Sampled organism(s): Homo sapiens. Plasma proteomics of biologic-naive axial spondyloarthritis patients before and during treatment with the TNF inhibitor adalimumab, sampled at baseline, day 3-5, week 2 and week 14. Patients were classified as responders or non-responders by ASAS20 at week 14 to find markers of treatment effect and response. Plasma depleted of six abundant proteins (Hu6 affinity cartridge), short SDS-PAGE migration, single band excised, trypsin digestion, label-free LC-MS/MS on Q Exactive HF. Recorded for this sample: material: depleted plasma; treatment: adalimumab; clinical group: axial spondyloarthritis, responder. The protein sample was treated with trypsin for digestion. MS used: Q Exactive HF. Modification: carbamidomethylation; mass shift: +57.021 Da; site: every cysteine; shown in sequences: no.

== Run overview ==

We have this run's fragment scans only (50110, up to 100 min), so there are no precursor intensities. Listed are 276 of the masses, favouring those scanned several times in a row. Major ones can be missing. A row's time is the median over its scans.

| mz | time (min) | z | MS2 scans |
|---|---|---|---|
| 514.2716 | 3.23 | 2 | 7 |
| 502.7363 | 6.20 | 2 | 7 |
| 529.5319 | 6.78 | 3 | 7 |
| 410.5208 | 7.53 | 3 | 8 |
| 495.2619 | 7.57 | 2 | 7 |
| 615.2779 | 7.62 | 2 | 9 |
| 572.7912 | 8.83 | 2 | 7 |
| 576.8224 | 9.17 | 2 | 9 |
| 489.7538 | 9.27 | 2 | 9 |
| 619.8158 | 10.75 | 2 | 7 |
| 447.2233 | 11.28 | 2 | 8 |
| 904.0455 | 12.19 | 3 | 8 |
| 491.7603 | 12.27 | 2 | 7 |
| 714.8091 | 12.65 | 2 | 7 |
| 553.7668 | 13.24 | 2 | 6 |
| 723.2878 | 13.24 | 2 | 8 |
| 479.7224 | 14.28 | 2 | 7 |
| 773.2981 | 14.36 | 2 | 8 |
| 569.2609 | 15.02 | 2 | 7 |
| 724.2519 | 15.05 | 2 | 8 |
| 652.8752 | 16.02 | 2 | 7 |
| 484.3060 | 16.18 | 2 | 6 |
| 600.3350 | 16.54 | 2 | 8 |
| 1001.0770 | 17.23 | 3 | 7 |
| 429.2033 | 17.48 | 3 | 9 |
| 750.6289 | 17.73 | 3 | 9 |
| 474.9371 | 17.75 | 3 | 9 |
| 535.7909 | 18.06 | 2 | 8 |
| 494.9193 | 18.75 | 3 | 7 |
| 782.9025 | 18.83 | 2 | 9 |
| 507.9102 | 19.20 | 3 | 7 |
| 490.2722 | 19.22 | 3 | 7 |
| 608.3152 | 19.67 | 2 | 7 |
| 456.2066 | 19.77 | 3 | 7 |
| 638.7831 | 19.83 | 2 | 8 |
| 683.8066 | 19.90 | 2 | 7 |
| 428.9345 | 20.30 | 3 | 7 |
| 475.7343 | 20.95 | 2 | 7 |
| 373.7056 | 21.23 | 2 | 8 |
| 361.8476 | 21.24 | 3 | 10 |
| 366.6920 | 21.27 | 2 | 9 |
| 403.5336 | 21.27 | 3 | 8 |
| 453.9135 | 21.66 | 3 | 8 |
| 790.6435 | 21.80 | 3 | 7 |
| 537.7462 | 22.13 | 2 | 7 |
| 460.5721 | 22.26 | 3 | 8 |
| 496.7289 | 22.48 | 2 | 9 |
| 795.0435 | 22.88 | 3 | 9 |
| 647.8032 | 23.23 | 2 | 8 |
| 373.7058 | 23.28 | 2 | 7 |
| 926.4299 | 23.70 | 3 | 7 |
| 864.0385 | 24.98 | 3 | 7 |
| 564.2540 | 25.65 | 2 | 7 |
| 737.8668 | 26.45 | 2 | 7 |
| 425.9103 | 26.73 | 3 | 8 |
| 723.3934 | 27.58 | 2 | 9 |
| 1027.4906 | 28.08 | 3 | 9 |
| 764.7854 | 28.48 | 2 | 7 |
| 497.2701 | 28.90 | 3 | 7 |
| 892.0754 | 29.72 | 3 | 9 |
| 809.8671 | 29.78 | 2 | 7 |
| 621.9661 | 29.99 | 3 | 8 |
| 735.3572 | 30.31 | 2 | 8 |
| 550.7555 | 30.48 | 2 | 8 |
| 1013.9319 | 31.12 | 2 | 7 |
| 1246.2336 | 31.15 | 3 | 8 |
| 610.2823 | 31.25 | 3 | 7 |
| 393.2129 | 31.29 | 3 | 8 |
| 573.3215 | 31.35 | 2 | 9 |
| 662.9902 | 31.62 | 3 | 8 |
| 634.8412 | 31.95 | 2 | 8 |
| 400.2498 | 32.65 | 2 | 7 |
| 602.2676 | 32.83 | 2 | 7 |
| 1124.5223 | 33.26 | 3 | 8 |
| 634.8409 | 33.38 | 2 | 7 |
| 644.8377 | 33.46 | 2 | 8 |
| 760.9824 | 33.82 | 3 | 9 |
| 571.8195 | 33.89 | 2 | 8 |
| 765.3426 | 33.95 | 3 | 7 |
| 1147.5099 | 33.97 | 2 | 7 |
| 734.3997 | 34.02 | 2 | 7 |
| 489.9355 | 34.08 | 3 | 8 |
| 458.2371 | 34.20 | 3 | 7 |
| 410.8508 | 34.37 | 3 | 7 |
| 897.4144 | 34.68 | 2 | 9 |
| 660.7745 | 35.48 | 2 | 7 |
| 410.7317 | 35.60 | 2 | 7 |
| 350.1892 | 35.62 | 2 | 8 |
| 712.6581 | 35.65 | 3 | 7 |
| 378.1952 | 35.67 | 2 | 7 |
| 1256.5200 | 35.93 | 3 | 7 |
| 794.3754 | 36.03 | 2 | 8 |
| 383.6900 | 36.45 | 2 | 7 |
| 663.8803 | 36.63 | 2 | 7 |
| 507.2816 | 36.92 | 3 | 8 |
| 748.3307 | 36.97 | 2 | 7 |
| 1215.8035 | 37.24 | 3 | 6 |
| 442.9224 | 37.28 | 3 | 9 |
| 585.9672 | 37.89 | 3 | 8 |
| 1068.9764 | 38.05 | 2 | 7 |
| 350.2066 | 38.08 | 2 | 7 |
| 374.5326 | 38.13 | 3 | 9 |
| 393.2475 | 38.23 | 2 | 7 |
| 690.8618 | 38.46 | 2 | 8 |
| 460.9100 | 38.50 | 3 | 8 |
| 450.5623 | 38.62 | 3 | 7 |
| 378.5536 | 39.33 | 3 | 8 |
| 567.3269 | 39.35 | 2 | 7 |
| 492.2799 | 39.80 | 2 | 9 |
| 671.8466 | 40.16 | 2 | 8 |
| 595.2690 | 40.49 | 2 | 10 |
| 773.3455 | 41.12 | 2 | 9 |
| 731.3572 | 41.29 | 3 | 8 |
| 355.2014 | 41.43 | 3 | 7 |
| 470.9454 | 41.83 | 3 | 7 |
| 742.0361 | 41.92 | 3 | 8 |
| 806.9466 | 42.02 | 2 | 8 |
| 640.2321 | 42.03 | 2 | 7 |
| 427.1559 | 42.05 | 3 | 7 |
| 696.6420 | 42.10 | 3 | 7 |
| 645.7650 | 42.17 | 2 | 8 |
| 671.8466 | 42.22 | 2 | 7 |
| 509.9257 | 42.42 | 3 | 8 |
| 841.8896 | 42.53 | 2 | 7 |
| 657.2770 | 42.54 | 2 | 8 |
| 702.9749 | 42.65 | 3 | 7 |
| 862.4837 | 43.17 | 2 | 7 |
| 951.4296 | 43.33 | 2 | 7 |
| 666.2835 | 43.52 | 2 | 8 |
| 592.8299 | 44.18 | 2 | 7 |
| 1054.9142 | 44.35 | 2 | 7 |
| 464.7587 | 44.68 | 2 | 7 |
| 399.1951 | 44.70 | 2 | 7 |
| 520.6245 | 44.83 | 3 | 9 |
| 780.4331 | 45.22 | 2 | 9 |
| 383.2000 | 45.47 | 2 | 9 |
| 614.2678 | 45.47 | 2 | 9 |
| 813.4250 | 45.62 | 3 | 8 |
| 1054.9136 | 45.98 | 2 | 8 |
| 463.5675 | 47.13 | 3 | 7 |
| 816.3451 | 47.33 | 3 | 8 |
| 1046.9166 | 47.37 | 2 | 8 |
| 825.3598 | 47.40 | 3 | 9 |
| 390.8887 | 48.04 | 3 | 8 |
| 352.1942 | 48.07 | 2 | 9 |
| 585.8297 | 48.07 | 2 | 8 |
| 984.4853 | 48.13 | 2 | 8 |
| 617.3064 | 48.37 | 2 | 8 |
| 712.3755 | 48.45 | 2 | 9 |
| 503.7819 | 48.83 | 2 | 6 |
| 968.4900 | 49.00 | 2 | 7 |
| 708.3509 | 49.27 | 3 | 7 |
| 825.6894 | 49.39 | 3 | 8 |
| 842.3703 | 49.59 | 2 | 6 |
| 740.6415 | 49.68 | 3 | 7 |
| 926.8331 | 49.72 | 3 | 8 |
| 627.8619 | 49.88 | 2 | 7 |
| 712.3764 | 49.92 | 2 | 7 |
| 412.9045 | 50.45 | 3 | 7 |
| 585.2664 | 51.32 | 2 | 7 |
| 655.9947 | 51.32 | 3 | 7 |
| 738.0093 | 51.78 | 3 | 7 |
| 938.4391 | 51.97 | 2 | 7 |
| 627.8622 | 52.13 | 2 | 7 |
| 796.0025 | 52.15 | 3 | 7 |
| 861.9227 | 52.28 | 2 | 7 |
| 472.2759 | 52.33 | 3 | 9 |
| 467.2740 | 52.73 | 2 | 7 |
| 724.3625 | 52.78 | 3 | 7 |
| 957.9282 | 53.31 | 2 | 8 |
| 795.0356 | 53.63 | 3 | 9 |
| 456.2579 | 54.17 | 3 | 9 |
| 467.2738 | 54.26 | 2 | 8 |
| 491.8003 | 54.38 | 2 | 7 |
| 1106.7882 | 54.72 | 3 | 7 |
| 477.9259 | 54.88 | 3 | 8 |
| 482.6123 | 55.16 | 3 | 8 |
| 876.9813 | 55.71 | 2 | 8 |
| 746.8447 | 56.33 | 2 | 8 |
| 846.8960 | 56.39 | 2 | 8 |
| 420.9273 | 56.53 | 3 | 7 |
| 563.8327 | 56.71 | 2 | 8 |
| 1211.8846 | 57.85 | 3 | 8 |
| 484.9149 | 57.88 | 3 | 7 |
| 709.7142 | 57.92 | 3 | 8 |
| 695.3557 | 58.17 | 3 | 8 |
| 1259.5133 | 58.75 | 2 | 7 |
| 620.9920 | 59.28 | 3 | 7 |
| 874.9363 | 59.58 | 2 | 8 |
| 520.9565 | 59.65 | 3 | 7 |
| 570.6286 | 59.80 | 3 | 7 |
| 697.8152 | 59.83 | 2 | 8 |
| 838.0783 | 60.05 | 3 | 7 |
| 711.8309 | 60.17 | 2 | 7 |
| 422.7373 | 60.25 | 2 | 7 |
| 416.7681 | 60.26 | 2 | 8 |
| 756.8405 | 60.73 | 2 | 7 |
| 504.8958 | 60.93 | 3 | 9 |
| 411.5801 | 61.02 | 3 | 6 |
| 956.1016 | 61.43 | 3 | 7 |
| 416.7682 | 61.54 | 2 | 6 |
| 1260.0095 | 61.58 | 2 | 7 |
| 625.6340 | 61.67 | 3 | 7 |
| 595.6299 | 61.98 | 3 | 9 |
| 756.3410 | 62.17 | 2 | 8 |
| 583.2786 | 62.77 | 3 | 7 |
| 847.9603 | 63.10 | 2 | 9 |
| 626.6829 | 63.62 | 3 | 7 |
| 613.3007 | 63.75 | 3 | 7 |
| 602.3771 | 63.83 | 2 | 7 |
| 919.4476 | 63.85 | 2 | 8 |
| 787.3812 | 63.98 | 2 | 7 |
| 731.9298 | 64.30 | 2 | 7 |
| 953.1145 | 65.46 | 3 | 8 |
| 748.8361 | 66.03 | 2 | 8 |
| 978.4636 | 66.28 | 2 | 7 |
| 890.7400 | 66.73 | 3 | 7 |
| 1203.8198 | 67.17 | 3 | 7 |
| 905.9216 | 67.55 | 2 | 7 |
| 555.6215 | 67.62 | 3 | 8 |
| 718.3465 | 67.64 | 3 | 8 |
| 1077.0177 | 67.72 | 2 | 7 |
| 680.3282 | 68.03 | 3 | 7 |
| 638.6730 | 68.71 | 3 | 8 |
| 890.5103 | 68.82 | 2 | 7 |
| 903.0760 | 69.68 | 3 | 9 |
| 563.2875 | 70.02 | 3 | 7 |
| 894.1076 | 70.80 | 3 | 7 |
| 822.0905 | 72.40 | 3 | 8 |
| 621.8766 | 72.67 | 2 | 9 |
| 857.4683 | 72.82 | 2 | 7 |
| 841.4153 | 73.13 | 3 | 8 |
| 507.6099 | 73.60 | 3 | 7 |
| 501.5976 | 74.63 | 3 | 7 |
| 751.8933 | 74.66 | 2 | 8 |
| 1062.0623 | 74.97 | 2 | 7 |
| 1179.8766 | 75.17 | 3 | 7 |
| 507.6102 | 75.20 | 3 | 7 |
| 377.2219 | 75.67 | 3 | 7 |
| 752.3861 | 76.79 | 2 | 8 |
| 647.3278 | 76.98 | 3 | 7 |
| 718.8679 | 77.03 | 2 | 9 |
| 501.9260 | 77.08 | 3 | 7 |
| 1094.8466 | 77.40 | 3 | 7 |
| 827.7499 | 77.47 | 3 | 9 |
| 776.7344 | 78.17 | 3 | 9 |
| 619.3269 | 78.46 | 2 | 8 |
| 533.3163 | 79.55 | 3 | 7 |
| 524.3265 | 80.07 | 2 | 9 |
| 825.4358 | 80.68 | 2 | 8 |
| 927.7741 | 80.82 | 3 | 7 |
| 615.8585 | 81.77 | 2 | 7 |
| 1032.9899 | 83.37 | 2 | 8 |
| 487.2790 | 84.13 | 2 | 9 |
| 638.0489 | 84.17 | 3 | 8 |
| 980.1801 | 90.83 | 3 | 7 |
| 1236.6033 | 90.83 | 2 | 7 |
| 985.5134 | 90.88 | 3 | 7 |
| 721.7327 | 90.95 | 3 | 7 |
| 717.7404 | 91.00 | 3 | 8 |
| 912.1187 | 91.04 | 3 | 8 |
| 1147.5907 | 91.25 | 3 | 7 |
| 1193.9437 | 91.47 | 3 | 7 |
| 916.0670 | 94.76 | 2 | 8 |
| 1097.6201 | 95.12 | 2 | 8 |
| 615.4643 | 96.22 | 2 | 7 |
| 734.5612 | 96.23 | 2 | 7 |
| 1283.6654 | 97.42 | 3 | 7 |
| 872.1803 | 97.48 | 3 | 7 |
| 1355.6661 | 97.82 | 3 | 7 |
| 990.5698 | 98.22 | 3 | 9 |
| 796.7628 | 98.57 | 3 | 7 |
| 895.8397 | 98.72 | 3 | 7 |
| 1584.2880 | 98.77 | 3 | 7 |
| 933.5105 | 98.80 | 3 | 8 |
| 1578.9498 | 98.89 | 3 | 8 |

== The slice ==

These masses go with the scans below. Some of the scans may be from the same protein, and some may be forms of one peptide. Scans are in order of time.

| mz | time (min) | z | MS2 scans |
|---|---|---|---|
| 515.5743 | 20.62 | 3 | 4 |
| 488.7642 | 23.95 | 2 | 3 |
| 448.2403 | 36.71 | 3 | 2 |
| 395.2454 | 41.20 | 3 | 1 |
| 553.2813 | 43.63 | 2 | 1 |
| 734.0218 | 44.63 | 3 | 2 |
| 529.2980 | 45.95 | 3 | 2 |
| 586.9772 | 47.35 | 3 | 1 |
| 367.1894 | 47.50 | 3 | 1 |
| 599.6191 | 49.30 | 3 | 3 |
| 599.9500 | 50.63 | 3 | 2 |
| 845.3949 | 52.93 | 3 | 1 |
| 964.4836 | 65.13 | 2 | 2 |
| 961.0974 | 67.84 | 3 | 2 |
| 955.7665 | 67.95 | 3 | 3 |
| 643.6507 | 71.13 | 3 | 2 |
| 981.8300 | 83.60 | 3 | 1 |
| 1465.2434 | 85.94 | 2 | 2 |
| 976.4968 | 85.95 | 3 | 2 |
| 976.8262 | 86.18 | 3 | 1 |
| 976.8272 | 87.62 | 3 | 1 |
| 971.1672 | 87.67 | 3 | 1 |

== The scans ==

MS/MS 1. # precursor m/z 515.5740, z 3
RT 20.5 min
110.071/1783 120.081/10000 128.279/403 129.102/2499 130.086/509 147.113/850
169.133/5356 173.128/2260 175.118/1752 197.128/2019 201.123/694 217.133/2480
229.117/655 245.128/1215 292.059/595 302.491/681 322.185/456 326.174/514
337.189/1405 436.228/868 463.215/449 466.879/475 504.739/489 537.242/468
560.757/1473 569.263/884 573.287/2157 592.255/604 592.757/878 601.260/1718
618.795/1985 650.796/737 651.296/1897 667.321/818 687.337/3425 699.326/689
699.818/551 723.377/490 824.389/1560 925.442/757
Proposed sequence: FPVEM(ox)THNHNFR, confident
Assigned peaks: imm(F) 120.081; internal PV-CO 169.133; y5 687.337; a2 217.133; y4 573.287; internal PV 197.128; y10-CH4SO++ 618.795; imm(H) 110.071; y1 175.118; y9++ 601.260; y6 824.389; b2 245.128; y9-CH4SO++ 569.263; y9-NH3++ 592.757; y3 436.228; y11-CH4SO++ 667.321; y7 925.442; y10++ 650.796; internal VE-CO 201.123; y11++ 699.326; internal VE 229.117; y9-H2O++ 592.255; y2 322.185; y7++ 463.215

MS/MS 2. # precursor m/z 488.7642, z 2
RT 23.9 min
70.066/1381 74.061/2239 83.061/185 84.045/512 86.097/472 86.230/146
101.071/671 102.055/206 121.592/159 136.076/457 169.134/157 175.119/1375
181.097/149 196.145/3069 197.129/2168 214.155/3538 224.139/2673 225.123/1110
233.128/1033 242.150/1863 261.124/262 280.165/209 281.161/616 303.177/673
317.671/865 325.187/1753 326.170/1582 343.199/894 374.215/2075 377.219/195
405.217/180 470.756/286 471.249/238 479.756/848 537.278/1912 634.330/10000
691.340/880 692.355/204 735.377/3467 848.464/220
Proposed sequence: QLTPYAQR, confident
Assigned peaks: y5 634.330; a2 214.155; y6 735.377; b2-H2O 224.139; imm(T) 74.061; y3 374.215; y4 537.278; b2 242.150; b3-H2O 325.187; b3-NH3 326.170; imm(P) 70.066; y1 175.119; b2-NH3 225.123; internal PY-CO 233.128; b3 343.199; y5++ 317.671; prec-H2O++ 479.756; y2 303.177; a1 101.071; imm(Q-NH3) 84.045; imm(L/I) 86.097; imm(Y) 136.076; internal PY 261.124; y7 848.464

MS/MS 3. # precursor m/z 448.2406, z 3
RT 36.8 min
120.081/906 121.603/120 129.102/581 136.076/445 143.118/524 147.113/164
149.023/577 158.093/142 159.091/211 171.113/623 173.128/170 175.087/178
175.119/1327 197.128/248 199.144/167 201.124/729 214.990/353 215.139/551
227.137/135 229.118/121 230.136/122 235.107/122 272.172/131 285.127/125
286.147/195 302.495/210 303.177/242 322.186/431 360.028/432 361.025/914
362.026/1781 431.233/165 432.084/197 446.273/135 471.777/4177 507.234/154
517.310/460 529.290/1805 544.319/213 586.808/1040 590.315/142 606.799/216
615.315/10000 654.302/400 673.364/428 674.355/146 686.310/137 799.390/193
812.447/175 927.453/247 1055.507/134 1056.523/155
Proposed sequence: IGDN(deam)LRELQQR, confident
Assigned peaks: y10++ 615.315; y7++ 471.777; y8++ 529.290; y1 175.119; y9++ 586.808; internal N(deam)L-CO 201.124; b2 171.113; a2 143.118; y5 673.364; y2 303.177; y10-NH3++ 606.799; y4 544.319; y2-NH3 286.147; b7 799.390; y3 431.233; y1-NH3 158.093; internal N(deam)L 229.118

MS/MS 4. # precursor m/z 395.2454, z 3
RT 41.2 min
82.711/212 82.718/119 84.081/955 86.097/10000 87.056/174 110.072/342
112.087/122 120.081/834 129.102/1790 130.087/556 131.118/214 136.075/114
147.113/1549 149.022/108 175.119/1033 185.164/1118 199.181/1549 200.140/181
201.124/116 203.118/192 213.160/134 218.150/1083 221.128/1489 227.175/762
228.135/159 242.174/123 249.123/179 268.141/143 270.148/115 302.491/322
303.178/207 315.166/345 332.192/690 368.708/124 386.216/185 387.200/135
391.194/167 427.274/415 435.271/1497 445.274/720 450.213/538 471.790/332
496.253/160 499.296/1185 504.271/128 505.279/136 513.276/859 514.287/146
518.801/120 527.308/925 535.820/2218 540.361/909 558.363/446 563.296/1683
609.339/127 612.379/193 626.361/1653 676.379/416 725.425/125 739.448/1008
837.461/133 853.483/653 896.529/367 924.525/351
Proposed sequence: IQRLN(deam)ILNAK, fairly confident; else IQ(deam)RLNILNAK, doubtful
Assigned peaks for the first candidate: imm(L/I) 86.097; y9++ 535.820; y1-H2O 129.102; b5 626.361; y1 147.113; internal IL-CO 199.181; y2 218.150; b6 739.448; imm(K-NH3) 84.081; y9-NH3++ 527.308; internal QRLN(deam) 513.276; internal IL 227.175; y4 445.274; y3 332.192; y1-NH3 130.087; y5 558.363; y3-NH3 315.166; y8++ 471.790; y2-H2O 200.140; imm(N) 87.056; internal LN 228.135; b5-NH3 609.339; imm(R-NH3) 112.087; y2-NH3 201.124

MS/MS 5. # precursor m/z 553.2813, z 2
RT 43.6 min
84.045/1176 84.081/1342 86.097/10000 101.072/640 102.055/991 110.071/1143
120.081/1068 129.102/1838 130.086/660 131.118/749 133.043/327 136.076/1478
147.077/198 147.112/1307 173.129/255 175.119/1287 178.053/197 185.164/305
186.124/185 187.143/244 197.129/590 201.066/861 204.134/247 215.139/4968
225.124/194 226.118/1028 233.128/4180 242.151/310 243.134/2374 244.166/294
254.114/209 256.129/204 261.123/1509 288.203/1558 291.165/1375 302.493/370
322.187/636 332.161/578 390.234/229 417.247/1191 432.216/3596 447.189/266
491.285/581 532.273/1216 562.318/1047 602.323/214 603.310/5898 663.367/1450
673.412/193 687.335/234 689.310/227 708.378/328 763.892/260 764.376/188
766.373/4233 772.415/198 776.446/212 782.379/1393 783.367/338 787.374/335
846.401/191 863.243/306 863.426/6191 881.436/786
Proposed sequence: LEPYADQ(deam)LR, confident
Assigned peaks: imm(L/I) 86.097; y7 863.426; y5 603.310; a2 215.139; y6 766.373; internal PY-CO 233.128; y7++ 432.216; b2 243.134; y2 288.203; internal PY 261.123; imm(Y) 136.076; y1 175.119; y4 532.273; y3 417.247; imm(E-H2O) 84.045; imm(E) 102.055; internal PYA 332.161; internal PYAD 447.189; b6 689.310; b2-H2O 225.124; y7-NH3 846.401

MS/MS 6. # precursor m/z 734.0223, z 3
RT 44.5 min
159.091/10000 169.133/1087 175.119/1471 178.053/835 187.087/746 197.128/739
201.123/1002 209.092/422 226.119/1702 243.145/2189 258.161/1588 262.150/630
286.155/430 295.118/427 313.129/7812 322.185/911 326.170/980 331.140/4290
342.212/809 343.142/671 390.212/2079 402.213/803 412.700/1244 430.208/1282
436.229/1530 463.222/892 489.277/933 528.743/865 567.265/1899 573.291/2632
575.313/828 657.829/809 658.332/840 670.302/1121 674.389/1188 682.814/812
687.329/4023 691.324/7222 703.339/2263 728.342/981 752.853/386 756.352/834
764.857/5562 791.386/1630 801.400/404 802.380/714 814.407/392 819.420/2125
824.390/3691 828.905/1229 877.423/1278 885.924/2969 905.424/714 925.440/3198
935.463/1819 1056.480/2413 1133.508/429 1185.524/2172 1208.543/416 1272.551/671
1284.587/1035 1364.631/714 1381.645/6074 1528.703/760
Compared with scan 1, the neutral mass is about 655.34 Da heavier. The peaks in common include scan 1's y1, y2, y3, y4, y5, y6, y7 and y7++.
Proposed sequence: GSWVNKFPVEMTHNHNFR, confident
Assigned peaks: imm(W) 159.091; b3-H2O 313.129; y11++ 691.324; y11 1381.645; y12++ 764.857; b3 331.140; y5 687.329; y6 824.390; y7 925.440; y14++ 885.924; y4 573.291; y8 1056.480; internal NK 243.145; y9 1185.524; b7 819.420; internal NKF 390.212; y15++ 935.463; internal WV-CO 258.161; y3 436.229; y1 175.119; b4 430.208; y14-NH3++ 877.423; y6++ 412.700; y13++ 828.905; y5-NH3 670.302; internal PV-CO 169.133; y10 1284.587; prec-NH3+++ 728.342; internal PVE 326.170; y2 322.185; y7++ 463.222; y8++ 528.743; y12-NH3++ 756.352; y11-NH3++ 682.814; internal VNK 342.212; a4 402.213; y12 1528.703; internal PV 197.128; b7-NH3 802.380; y11-NH3 1364.631; internal WV 286.155; b7-H2O 801.400

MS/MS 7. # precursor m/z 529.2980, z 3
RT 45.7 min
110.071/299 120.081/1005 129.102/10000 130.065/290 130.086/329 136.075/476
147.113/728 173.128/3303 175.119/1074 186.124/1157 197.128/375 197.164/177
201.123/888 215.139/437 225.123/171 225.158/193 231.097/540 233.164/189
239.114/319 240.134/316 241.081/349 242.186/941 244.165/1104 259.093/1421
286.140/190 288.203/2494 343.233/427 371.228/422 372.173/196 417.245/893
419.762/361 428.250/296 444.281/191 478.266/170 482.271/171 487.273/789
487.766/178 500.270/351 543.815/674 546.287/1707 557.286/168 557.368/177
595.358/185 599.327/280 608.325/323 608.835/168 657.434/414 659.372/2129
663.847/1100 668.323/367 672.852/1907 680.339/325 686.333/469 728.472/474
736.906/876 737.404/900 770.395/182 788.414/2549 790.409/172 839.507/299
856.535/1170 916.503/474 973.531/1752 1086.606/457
Proposed sequence: LKEEIGKELEELR, confident
Assigned peaks: y6 788.414; y2 288.203; y5 659.372; y11++ 672.852; y8 973.531; y4 546.287; internal EE 259.093; internal GK 186.124; y11-H2O++ 663.847; y1 175.119; b2 242.186; y12++ M+1 737.404; y3 417.245; y12++ 736.906; y8++ 487.273; y9++ 543.815; internal EE-CO 231.097; y7 916.503; y9 1086.606; a3 343.233; b3 371.228; b4 500.270; internal EE-H2O 241.081; y10++ 608.325; internal EIGK 428.250; y10-H2O++ 599.327; b2-NH3 225.158; y6-H2O 770.395; y8-H2O++ 478.266

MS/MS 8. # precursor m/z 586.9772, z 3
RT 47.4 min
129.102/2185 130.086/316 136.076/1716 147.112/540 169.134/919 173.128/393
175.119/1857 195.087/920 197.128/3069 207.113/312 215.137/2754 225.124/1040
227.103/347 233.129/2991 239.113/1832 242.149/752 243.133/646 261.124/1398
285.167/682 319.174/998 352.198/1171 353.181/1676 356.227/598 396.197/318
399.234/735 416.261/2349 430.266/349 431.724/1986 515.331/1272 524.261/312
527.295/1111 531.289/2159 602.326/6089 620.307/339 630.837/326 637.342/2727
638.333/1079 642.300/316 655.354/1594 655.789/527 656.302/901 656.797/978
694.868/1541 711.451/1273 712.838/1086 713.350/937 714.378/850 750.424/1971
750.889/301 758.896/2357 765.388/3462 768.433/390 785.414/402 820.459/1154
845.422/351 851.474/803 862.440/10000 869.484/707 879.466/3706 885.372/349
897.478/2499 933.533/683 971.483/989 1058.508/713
Proposed sequence: ELQQRLEPYADQLR, confident
Assigned peaks: y7 862.440; y5 602.326; b7-H2O 879.466; y6 765.388; internal PY-CO 233.129; a2 215.137; b5-H2O 637.342; b7 897.478; y12++ 758.896; y3 416.261; y4 531.289; y7++ 431.724; b6-H2O 750.424; y1 175.119; imm(Y) 136.076; b3-H2O 353.181; b5 655.354; y11++ 694.868; internal PY 261.124; internal QRLE 527.295; b2-H2O 225.124; b5-H2O++ 319.174; internal LQ 242.149; y3-NH3 399.234; a7 869.484; internal QR 285.167; b2 243.133; b6 768.433; y7-NH3 845.422; internal EP 227.103; y10++ 630.837

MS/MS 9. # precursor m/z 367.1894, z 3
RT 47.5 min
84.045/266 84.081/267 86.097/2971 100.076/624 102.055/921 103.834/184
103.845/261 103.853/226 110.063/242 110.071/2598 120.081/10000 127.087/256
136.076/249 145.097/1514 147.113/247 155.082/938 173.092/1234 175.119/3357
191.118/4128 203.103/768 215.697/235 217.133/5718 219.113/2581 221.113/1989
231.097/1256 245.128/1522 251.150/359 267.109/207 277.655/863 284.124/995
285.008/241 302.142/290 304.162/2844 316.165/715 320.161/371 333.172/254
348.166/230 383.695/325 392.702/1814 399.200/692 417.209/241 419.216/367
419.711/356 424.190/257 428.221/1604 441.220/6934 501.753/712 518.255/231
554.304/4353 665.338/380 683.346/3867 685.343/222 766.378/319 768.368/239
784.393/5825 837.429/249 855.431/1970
Proposed sequence: PFATELHER, confident
Assigned peaks: imm(F) 120.081; y3 441.220; y6 784.393; a2 217.133; y4 554.304; internal FA-CO 191.118; y5 683.346; y1 175.119; imm(L/I) 86.097; y2 304.162; imm(H) 110.071; internal FA 219.113; y3++ 221.113; y7 855.431; y6++ 392.702; y7++ 428.221; b2 245.128; internal AT-CO 145.097; internal TE 231.097; internal AT 173.092; internal AT-H2O 155.082; imm(E) 102.055; y4++ 277.655; internal TE-CO 203.103; b3 316.165; y8++ 501.753; b4-H2O 399.200; y5-H2O 665.338; internal FAT 320.161; y7-H2O++ 419.216; internal LH 251.150; y6-H2O++ 383.695; y6-H2O 766.378; imm(E-H2O) 84.045; y3-NH3 424.190; y5-H2O++ 333.172; b4 417.209; internal HE 267.109

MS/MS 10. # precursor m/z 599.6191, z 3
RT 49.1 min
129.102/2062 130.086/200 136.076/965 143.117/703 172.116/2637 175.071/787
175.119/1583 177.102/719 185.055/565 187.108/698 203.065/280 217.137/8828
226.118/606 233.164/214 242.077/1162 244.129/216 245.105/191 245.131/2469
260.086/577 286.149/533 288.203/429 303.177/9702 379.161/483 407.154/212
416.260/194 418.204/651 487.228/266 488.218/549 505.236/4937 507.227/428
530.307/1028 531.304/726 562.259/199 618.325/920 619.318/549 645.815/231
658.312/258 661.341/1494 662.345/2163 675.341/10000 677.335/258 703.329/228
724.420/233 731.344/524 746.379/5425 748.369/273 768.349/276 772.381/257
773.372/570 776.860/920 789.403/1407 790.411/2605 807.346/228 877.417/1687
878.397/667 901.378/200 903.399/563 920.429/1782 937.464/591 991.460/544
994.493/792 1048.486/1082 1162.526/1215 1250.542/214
Proposed sequence: MLFDKNGNMAGISDQR, confident
Assigned peaks: y6 675.341; y2 303.177; a2 217.137; y7 746.379; y4 505.236; b2 245.131; b8 920.429; y8 877.417; y1 175.119; y11 1162.526; y10 1048.486; y5 618.325; y14++ 776.860; y3 418.204; b8-NH3 903.399; y9 991.460; y2-NH3 286.149; b4 507.227; y14-NH3++ 768.349; y4-H2O 487.228; y6-NH3 658.312; y12++ 645.815; y13++ 703.329; internal DK 244.129
Likely also present: DSGFQMNQLR (2+, m/z 598.28): b2 203.065; b3 260.086; y2 288.203; b4 407.154; y3 416.260; y4 530.307; y5 661.341; y6 789.403

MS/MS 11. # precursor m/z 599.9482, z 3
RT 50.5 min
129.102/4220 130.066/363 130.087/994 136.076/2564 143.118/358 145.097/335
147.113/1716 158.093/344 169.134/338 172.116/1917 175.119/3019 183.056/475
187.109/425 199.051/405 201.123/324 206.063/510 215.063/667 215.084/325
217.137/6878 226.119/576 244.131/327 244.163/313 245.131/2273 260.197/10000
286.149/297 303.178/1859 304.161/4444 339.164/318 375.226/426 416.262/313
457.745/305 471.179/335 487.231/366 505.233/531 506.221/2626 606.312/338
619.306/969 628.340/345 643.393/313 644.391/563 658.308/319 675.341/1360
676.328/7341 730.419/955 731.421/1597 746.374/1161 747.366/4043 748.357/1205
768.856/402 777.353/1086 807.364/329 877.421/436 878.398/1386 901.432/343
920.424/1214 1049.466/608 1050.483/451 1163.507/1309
Against scan 10, this peptide measures about 0.99 Da heavier. Shared peaks include scan 10's b2, b8 and y1. Shifted by that mass: that scan's y2 to 304.161, y4 to 506.221, y5 to 619.306, y6 to 676.328, y7 to 747.366.
Proposed sequence: MLFDKNGNMAGISDQ(deam)R, fairly confident
Assigned peaks: y6 676.328; a2 217.137; y2 304.161; y7 747.366; y1 175.119; y4 506.221; b2 245.131; y8 878.398; y11 1163.507; b8 920.424; y14++ 777.353; y5 619.306; y10 1049.466; y1-NH3 158.093; internal DK 244.131; internal IS 201.123; y6-H2O 658.308; y2-H2O 286.149

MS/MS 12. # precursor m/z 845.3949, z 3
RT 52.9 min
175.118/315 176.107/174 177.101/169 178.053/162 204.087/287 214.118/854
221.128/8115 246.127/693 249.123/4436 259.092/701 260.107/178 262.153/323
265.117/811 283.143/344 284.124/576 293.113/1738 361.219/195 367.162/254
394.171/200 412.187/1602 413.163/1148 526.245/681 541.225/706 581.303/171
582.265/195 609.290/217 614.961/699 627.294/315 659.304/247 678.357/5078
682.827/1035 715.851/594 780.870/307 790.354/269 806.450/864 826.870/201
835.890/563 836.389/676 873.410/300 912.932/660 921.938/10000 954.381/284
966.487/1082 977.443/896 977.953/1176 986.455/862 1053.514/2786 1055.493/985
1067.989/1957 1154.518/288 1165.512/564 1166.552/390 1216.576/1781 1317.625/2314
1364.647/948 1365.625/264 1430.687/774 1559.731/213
Proposed sequence: no peptide assigned

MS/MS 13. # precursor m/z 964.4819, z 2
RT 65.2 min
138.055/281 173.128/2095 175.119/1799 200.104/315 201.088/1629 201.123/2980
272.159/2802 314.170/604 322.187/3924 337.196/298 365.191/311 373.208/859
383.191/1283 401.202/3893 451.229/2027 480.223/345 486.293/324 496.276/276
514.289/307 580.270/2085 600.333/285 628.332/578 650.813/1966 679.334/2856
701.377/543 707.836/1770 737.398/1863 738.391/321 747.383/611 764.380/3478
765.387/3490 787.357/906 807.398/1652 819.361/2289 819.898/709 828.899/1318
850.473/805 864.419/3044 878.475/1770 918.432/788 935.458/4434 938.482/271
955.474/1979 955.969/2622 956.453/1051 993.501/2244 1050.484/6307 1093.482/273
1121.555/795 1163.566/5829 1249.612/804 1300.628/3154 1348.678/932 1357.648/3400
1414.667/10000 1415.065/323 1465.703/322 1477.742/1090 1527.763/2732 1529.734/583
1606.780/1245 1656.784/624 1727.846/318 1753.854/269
Proposed sequence: SLAELGGHLDQQVEEFR, confident
Assigned peaks: y12 1414.667; y8 1050.484; y9 1163.566; y7 935.458; y2 322.187; b4 401.202; b8 765.387; y13++ 764.380; y11 1357.648; y10 1300.628; y15++ 864.419; b2 201.123; y5 679.334; b3 272.159; y13 1527.763; prec-NH3++ 955.969; b10 993.501; a2 173.128; y4 580.270; y3 451.229; prec-H2O++ 955.474; y10++ 650.813; a8 737.398; y1 175.119; y12++ 707.836; b9 878.475; y6 807.398; internal AE 201.088; y14++ 828.899; b8++ 383.191; b15 1606.780; b14 1477.742; b13 1348.678; a4 373.208; a9 850.473; b12 1249.612; b11 1121.555; y7-NH3 918.432; y14-H2O++ 819.898; y14 1656.784; b8-H2O 747.383; internal LAE 314.170; b7 628.332; a5 486.293; y15 1727.846; internal LGGH 365.191; b5 514.289; a7 600.333; b5-H2O 496.276; b16 1753.854

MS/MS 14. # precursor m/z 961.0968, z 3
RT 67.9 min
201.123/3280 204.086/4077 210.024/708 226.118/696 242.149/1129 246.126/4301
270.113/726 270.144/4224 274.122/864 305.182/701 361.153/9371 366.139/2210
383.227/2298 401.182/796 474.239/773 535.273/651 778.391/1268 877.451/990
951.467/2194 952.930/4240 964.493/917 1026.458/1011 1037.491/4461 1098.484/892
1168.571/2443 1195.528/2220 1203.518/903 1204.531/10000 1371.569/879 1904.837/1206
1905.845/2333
Proposed sequence: TVCLPDGSFPSGSECHISGW(ox)GVTETGK, doubtful
Assigned peaks: y23++ 1204.531; b3 361.153; y10 1037.491; internal CL-CO 246.126; y18++ 952.930; b2 201.123; y18 M+1 1905.845; y23-H2O++ 1195.528; y18 1904.837; y19++ 1026.458; y21++ 1098.484; internal CL 274.122; b4 474.239; y3 305.182; y5 535.273

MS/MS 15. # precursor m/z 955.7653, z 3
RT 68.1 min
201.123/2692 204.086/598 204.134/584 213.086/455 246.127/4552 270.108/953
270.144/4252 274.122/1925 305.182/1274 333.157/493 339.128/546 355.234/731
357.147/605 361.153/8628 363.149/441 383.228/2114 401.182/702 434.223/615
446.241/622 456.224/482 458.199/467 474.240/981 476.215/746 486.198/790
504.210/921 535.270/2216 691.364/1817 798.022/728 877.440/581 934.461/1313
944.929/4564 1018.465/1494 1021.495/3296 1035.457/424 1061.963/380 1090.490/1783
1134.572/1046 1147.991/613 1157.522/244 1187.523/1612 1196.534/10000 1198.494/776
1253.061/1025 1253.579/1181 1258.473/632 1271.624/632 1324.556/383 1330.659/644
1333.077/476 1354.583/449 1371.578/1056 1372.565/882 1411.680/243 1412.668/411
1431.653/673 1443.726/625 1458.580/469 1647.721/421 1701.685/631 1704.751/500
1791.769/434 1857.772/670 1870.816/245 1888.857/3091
Proposed sequence: TVCLPDGSFPSGSECHISGWGVTETGK, confident
Assigned peaks: y23++ 1196.534; b3 361.153; y18++ 944.929; internal CL-CO 246.127; y10 1021.495; y18 1888.857; b2 201.123; y5 535.270; internal CL 274.122; y7 691.364; y21++ 1090.490; y23-H2O++ 1187.523; y19++ 1018.465; y9 934.461; y3 305.182; y11 1134.572; y24++ 1253.061; b4 474.240; internal PDG 270.108; internal PDGSF 504.210; internal CLPD 486.198; y13 1431.653; y12 1271.624; a4 446.241; y4 434.223; y22++ 1147.991; y2 204.134; y8 877.440; y16 1704.751; a3 333.157; b4-H2O 456.224; y25++ 1333.077; internal PD 213.086; y17 1791.769; y15 1647.721; y25-NH3++ 1324.556; y20++ 1061.963; y18-H2O 1870.816

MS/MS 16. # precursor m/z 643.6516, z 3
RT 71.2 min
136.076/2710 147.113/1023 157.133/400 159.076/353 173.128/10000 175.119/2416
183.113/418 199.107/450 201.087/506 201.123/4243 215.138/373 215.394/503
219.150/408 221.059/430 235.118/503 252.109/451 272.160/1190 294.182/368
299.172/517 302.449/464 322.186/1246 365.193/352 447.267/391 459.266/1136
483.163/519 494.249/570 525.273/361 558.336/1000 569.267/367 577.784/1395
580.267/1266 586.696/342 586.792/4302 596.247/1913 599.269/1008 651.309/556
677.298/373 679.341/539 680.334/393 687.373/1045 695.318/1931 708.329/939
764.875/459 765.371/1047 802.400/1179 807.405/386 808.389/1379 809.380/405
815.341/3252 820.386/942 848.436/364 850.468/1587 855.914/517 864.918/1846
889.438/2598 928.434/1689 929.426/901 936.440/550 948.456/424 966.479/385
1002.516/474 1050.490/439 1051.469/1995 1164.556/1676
Against scan 13, the neutral mass is about 0.98 Da heavier. Recurring here: scan 13's b2, b3, y1, y2, y4 and y5. Shifted by that mass, divided by the ion's charge: that scan's y6 to 808.389, y7 to 936.440, y8 to 1051.469, y9 to 1164.556, y10++ to 651.309.
Proposed sequence: SLAELGGHLDQQ(deam)VEEFR, leaning; else SLAELGGHLDQ(deam)QVEEFR, doubtful
Assigned peaks for the first candidate: a2 173.128; b2 201.123; y1 175.119; y8 1051.469; y15++ 864.918; y9 1164.556; y6 808.389; y4 580.267; y2 322.186; b3 272.160; y14-H2O++ 820.386; y12++ 708.329; y10++ 651.309; y7 936.440; y5 679.341; y15-H2O++ 855.914; internal AE 201.087; y13++ 764.875; internal GGH 252.109; b2-H2O 183.113; internal LGGH 365.193

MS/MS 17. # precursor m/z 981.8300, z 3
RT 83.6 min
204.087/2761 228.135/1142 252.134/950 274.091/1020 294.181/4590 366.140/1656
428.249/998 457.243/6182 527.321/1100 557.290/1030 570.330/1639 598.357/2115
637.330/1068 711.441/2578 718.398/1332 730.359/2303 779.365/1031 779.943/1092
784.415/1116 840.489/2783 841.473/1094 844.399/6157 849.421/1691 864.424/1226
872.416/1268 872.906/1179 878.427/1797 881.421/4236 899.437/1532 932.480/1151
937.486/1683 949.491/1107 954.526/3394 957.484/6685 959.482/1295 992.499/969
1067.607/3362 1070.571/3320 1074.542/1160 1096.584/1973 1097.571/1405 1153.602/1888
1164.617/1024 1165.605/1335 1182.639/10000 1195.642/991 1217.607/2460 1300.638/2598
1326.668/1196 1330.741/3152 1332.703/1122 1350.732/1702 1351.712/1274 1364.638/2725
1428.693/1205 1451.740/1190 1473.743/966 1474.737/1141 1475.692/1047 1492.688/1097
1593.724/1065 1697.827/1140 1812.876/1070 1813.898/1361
Proposed sequence: GLIKDALENIDPATQM(ox)M(ox)ILNCIYFK, confident
Assigned peaks: b11 1182.639; y7 957.484; y3 457.243; y6 844.399; y2 294.181; y14++ 881.421; b9 954.526; b10 1067.607; y8 1070.571; b8 840.489; y10 1364.638; y10-CH4SO 1300.638; b7 711.441; y9 1217.607; y5 730.359; b6 598.357; y9-CH4SO 1153.602; b13 1350.732; y14-CH4SO++ 849.421; b9-NH3 937.486; y4 570.330; b11-NH3 1165.605; y14-H2O++ 872.416; y11-CH4SO 1428.693; y14-NH3++ 872.906; internal NI 228.135; b13-H2O 1332.703; b5 527.321; y11 1492.688; y15-CH4SO 1812.876; y12 1593.724; y11-NH3 1475.692; b11-H2O 1164.617; internal IKDA 428.249

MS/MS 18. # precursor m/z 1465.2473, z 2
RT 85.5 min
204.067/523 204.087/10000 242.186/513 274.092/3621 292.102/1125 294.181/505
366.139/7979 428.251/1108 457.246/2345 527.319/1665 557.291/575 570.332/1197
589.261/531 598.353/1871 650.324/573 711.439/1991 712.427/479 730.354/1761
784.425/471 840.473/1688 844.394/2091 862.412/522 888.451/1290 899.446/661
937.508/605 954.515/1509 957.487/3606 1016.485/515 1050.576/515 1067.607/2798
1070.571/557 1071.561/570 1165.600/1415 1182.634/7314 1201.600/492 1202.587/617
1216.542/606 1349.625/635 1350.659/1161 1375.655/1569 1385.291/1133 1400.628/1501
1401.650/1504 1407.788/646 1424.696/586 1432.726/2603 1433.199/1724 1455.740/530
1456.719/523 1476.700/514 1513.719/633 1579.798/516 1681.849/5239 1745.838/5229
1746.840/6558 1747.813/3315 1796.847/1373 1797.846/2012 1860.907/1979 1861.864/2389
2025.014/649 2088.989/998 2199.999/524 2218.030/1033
Proposed sequence: GLIKDALENIDPATQM(ox)MILNCIYFK via the M+2 peak, fairly confident; else GLIKDALENIDPATQMM(ox)ILNCIYFK via the M+2 peak, doubtful
Assigned peaks for the first candidate: b11 1182.634; y14 M+1 1746.840; y14-CH4SO 1681.849; y14 1745.838; y7 957.487; b10 1067.607; y3 457.246; y6 844.394; b7 711.439; b6 598.353; y5 730.354; b8 840.473; b5 527.319; b9 954.515; b11-NH3 1165.600; y4 570.332; internal IKDA 428.251; b9-NH3 937.508; y8 1070.571; prec-NH3++ 1455.740; y18-NH3 2199.999; b10-NH3 1050.576; y11 1476.700; y2 294.181; y9 1201.600

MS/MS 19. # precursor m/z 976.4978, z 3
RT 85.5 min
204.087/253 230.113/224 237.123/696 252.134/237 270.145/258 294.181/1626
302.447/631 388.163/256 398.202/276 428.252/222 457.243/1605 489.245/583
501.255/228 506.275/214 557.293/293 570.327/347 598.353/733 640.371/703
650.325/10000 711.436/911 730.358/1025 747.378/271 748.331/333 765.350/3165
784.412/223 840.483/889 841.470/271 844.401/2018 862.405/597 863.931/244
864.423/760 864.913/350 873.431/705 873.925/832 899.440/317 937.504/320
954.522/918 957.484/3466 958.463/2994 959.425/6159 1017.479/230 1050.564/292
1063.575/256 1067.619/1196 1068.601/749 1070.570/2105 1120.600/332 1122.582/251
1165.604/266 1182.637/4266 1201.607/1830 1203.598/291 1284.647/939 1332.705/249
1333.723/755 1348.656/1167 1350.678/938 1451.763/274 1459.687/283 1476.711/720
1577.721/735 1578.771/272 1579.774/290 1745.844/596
Against scan 17, this peptide measures about 16.00 Da lighter. Shared peaks include that scan's b11, y2, y3, y4, y5, y6, y7 and y8. Shifted by that mass, divided by the ion's charge: scan 17's y9 to 1201.607, y10 to 1348.656, y11 to 1476.711, y14++ to 873.431.
Proposed sequence: GLIKDALENIDPATQM(ox)MILNCIYFK, confident
Assigned peaks: b11 1182.637; y7 957.484; y8 1070.570; y6 844.401; y9 1201.607; y2 294.181; y3 457.243; b10 1067.619; y10 1348.656; y5 730.358; y10-CH4SO 1284.647; b9 954.522; b7 711.436; b8 840.483; y14++ M+1 873.925; y14-H2O++ 864.423; b6 598.353; y11 1476.711; y14++ 873.431; y14 1745.844; y14-NH3++ 864.913; y4 570.327; b9-NH3 937.504; y11-NH3 1459.687; internal PATQ 398.202; b14 1451.763; b11-NH3 1165.604; internal PAT 270.145; internal LNC 388.163; b13-H2O 1332.705; b16++ 863.931; internal PAT-H2O 252.134; internal TQ 230.113; internal IKDA 428.252

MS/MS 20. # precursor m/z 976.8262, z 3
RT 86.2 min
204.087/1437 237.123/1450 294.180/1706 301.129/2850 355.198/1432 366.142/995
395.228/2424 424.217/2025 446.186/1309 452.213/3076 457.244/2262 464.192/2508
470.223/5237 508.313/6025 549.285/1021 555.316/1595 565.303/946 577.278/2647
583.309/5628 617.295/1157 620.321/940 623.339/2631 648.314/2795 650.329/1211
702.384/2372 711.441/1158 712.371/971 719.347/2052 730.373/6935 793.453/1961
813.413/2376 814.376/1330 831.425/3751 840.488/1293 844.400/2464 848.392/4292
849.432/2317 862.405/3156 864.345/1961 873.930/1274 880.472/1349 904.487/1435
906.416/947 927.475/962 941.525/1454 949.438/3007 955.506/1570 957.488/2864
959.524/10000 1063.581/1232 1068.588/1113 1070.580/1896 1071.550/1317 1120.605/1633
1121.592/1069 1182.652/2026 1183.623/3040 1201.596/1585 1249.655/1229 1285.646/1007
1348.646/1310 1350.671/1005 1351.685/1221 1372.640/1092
Against scan 19, this peptide measures about 0.99 Da heavier. Shared peaks include that scan's y2, y3, y5, y6, y7, y8, y9 and y10. Shifted by that mass: scan 19's b9 to 955.506, b10 to 1068.588, b11 to 1183.623.
Proposed sequence: GLIKDALEN(deam)IDPATQM(ox)MILNCIYFK, fairly confident; else GLIKDALEN(deam)IDPATQMM(ox)ILNCIYFK, doubtful
Assigned peaks for the first candidate: y5 730.373; b11-H2O++ 583.309; b11 1183.623; y7 957.488; y6 844.400; y3 457.244; y8 1070.580; y2 294.180; y9 1201.596; b9 955.506; y10 1348.646; b8 840.488; b13 1351.685; b7 711.441; b10 1068.588

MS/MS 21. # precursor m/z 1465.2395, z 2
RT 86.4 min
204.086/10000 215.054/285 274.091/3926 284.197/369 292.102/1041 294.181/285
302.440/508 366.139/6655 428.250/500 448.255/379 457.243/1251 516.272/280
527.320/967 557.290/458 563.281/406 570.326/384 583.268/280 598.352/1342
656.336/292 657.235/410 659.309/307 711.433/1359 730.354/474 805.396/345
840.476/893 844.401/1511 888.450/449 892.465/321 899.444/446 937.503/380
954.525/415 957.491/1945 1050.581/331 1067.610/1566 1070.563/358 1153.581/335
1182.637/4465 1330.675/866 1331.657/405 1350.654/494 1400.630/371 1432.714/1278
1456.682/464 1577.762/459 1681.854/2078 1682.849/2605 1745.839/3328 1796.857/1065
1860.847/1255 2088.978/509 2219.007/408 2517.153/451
Proposed sequence: GLIKDALENIDPATQM(ox)MILNCIYFK via the M+2 peak, tentative; else GLIKDALENIDPATQMM(ox)ILNCIYFK via the M+2 peak, doubtful
Assigned peaks for the first candidate: b11 1182.637; y14 1745.839; y7 957.491; b10 1067.610; y6 844.401; b7 711.433; b6 598.352; y15 1860.847; y3 457.243; y15-CH4SO 1796.857; b5 527.320; b8 840.476; internal IKDA 428.250; y5 730.354; y12 1577.762; b9 954.525; y4 570.326; b9-NH3 937.503; b3 284.197; y8 1070.563; b10-NH3 1050.581; y2 294.181

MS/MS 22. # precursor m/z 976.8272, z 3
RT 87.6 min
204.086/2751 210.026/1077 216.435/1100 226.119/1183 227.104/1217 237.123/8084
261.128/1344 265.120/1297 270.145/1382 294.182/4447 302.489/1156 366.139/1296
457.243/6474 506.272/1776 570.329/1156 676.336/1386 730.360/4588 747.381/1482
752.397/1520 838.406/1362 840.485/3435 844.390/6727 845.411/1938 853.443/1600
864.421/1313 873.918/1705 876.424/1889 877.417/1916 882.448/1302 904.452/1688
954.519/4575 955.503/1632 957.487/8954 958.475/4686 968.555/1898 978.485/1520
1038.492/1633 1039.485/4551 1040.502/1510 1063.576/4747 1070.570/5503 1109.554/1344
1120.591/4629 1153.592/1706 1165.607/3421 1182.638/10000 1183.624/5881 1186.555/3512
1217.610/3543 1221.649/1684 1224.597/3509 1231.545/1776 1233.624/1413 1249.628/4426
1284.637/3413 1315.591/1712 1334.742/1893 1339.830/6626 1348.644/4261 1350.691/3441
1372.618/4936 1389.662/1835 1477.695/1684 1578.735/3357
The same precursor as scan 20. A modification may sit on another residue here, which would move the fragments between the two sites. Recurring here: that scan's b8, y2, y3, y5, y7, y8 and y10.
Proposed sequence: GLIKDALENIDPATQ(deam)MM(ox)ILNCIYFK, fairly confident; else GLIKDALENIDPATQ(deam)M(ox)MILNCIYFK, doubtful
Assigned peaks for the first candidate: b11 1182.638; y7 957.487; y3 457.243; y8 1070.570; y5 730.360; b9 954.519; y2 294.182; y10 1348.644; y9 1217.610; b8 840.485; b11-NH3 1165.607; y12 1578.735; y14++ 873.918; y11 1477.695; internal PAT 270.145; y4 570.329

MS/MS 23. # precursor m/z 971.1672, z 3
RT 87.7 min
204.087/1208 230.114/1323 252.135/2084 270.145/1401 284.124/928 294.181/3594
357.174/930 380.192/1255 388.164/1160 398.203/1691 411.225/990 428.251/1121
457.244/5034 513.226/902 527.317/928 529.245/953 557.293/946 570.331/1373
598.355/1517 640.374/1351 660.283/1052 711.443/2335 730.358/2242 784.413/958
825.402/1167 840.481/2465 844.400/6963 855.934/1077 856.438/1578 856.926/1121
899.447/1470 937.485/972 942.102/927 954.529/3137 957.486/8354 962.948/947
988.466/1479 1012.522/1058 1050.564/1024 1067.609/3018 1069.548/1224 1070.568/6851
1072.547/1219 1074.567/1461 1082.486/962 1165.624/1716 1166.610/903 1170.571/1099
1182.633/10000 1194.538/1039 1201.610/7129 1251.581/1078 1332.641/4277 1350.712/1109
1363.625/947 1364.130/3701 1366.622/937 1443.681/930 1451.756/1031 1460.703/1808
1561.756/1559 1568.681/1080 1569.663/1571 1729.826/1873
Against scan 19, the neutral mass is about 15.99 Da lighter. The peaks in common include that scan's y2, y3, y4, y5, y6, y7, y8 and y9. Shifted by that mass, divided by the ion's charge: that scan's b16++ to 855.934, y10 to 1332.641, y11 to 1460.703, y14 to 1729.826.
Proposed sequence: GLIKDALENIDPATQMMILNCIYFK, confident
Assigned peaks: b11 1182.633; y7 957.486; y9 1201.610; y6 844.400; y8 1070.568; y3 457.244; y10 1332.641; y2 294.181; b9 954.529; b10 1067.609; b8 840.481; b7 711.443; y5 730.358; internal PAT-H2O 252.135; y14 1729.826; y11 1460.703; internal PATQ 398.203; b16++ M+1 856.438; y12 1561.756; b6 598.355; internal PAT 270.145; y4 570.331; internal TQ 230.114; internal LNC 388.164; internal IKDA 428.251; b13 1350.712; b16++ 855.934; internal PATQMM 660.283; b14 1451.756; internal PATQM 529.245; y5-NH3++ 357.174; y11-NH3 1443.681; internal DPA 284.124; b5 527.317
Likely also present: SPPEISHGVVAHMSDSYQYGEEVTYK (3+, m/z 970.78): y3 411.225; y7 825.402; y8 988.466; y11 1366.622; y13 1568.681

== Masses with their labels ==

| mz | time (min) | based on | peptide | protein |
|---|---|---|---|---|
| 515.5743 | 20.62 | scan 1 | FPVEM(ox)THNHNFR | SERPIND1 |
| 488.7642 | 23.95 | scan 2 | QLTPYAQR | APOA4 |
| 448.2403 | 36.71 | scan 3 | IGDN(deam)LRELQQR | APOA4 |
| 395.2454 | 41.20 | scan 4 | IQRLN(deam)ILNAK (site uncertain) | SERPIND1 |
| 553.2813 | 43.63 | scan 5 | LEPYADQ(deam)LR | APOA4 |
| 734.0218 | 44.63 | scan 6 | GSWVNKFPVEMTHNHNFR | SERPIND1 |
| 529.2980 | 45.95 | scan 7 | LKEEIGKELEELR | APOA4 |
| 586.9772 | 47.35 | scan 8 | ELQQRLEPYADQLR | APOA4 |
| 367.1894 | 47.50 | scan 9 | PFATELHER | APOA4 |
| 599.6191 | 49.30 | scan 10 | MLFDKNGNMAGISDQR | SERPIND1 |
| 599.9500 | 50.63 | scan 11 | MLFDKNGNMAGISDQ(deam)R | SERPIND1 |
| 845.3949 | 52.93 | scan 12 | unassigned | - |
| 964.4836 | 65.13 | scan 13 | SLAELGGHLDQQVEEFR | APOA4 |
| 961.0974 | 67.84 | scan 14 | TVCLPDGSFPSGSECHISGW(ox)GVTETGK (only a guess) | HABP2, if the peptide is right |
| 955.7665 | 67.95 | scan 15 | TVCLPDGSFPSGSECHISGWGVTETGK | HABP2 |
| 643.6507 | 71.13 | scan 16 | SLAELGGHLDQQ(deam)VEEFR (site uncertain) | APOA4 |
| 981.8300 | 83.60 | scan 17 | GLIKDALENIDPATQM(ox)M(ox)ILNCIYFK | SERPIND1 |
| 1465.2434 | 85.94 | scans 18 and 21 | GLIKDALENIDPATQM(ox)MILNCIYFK via the M+2 peak (site uncertain) | SERPIND1 |
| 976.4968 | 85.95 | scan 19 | GLIKDALENIDPATQM(ox)MILNCIYFK | SERPIND1 |
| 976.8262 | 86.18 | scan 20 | GLIKDALEN(deam)IDPATQM(ox)MILNCIYFK (site uncertain) | SERPIND1 |
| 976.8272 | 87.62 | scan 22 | GLIKDALENIDPATQ(deam)MM(ox)ILNCIYFK (site uncertain) | SERPIND1 |
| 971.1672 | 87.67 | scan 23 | GLIKDALENIDPATQMMILNCIYFK | SERPIND1 |

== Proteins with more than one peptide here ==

- Scans 1, 4, 6, 10, 11, 17, 18, 19, 20, 21, 22 and 23: 5 peptides of Heparin cofactor 2 (SERPIND1, P05546). These scans cover residues 123-132, 272-314 and 416-431 of its 499 residues.
- Scans 2, 3, 5, 7, 8, 9, 13 and 16: 7 peptides of Apolipoprotein A-IV (APOA4, P06727). These scans cover residues 82-90, 98-110, 124-143, 156-163 and 288-304 of its 396 residues.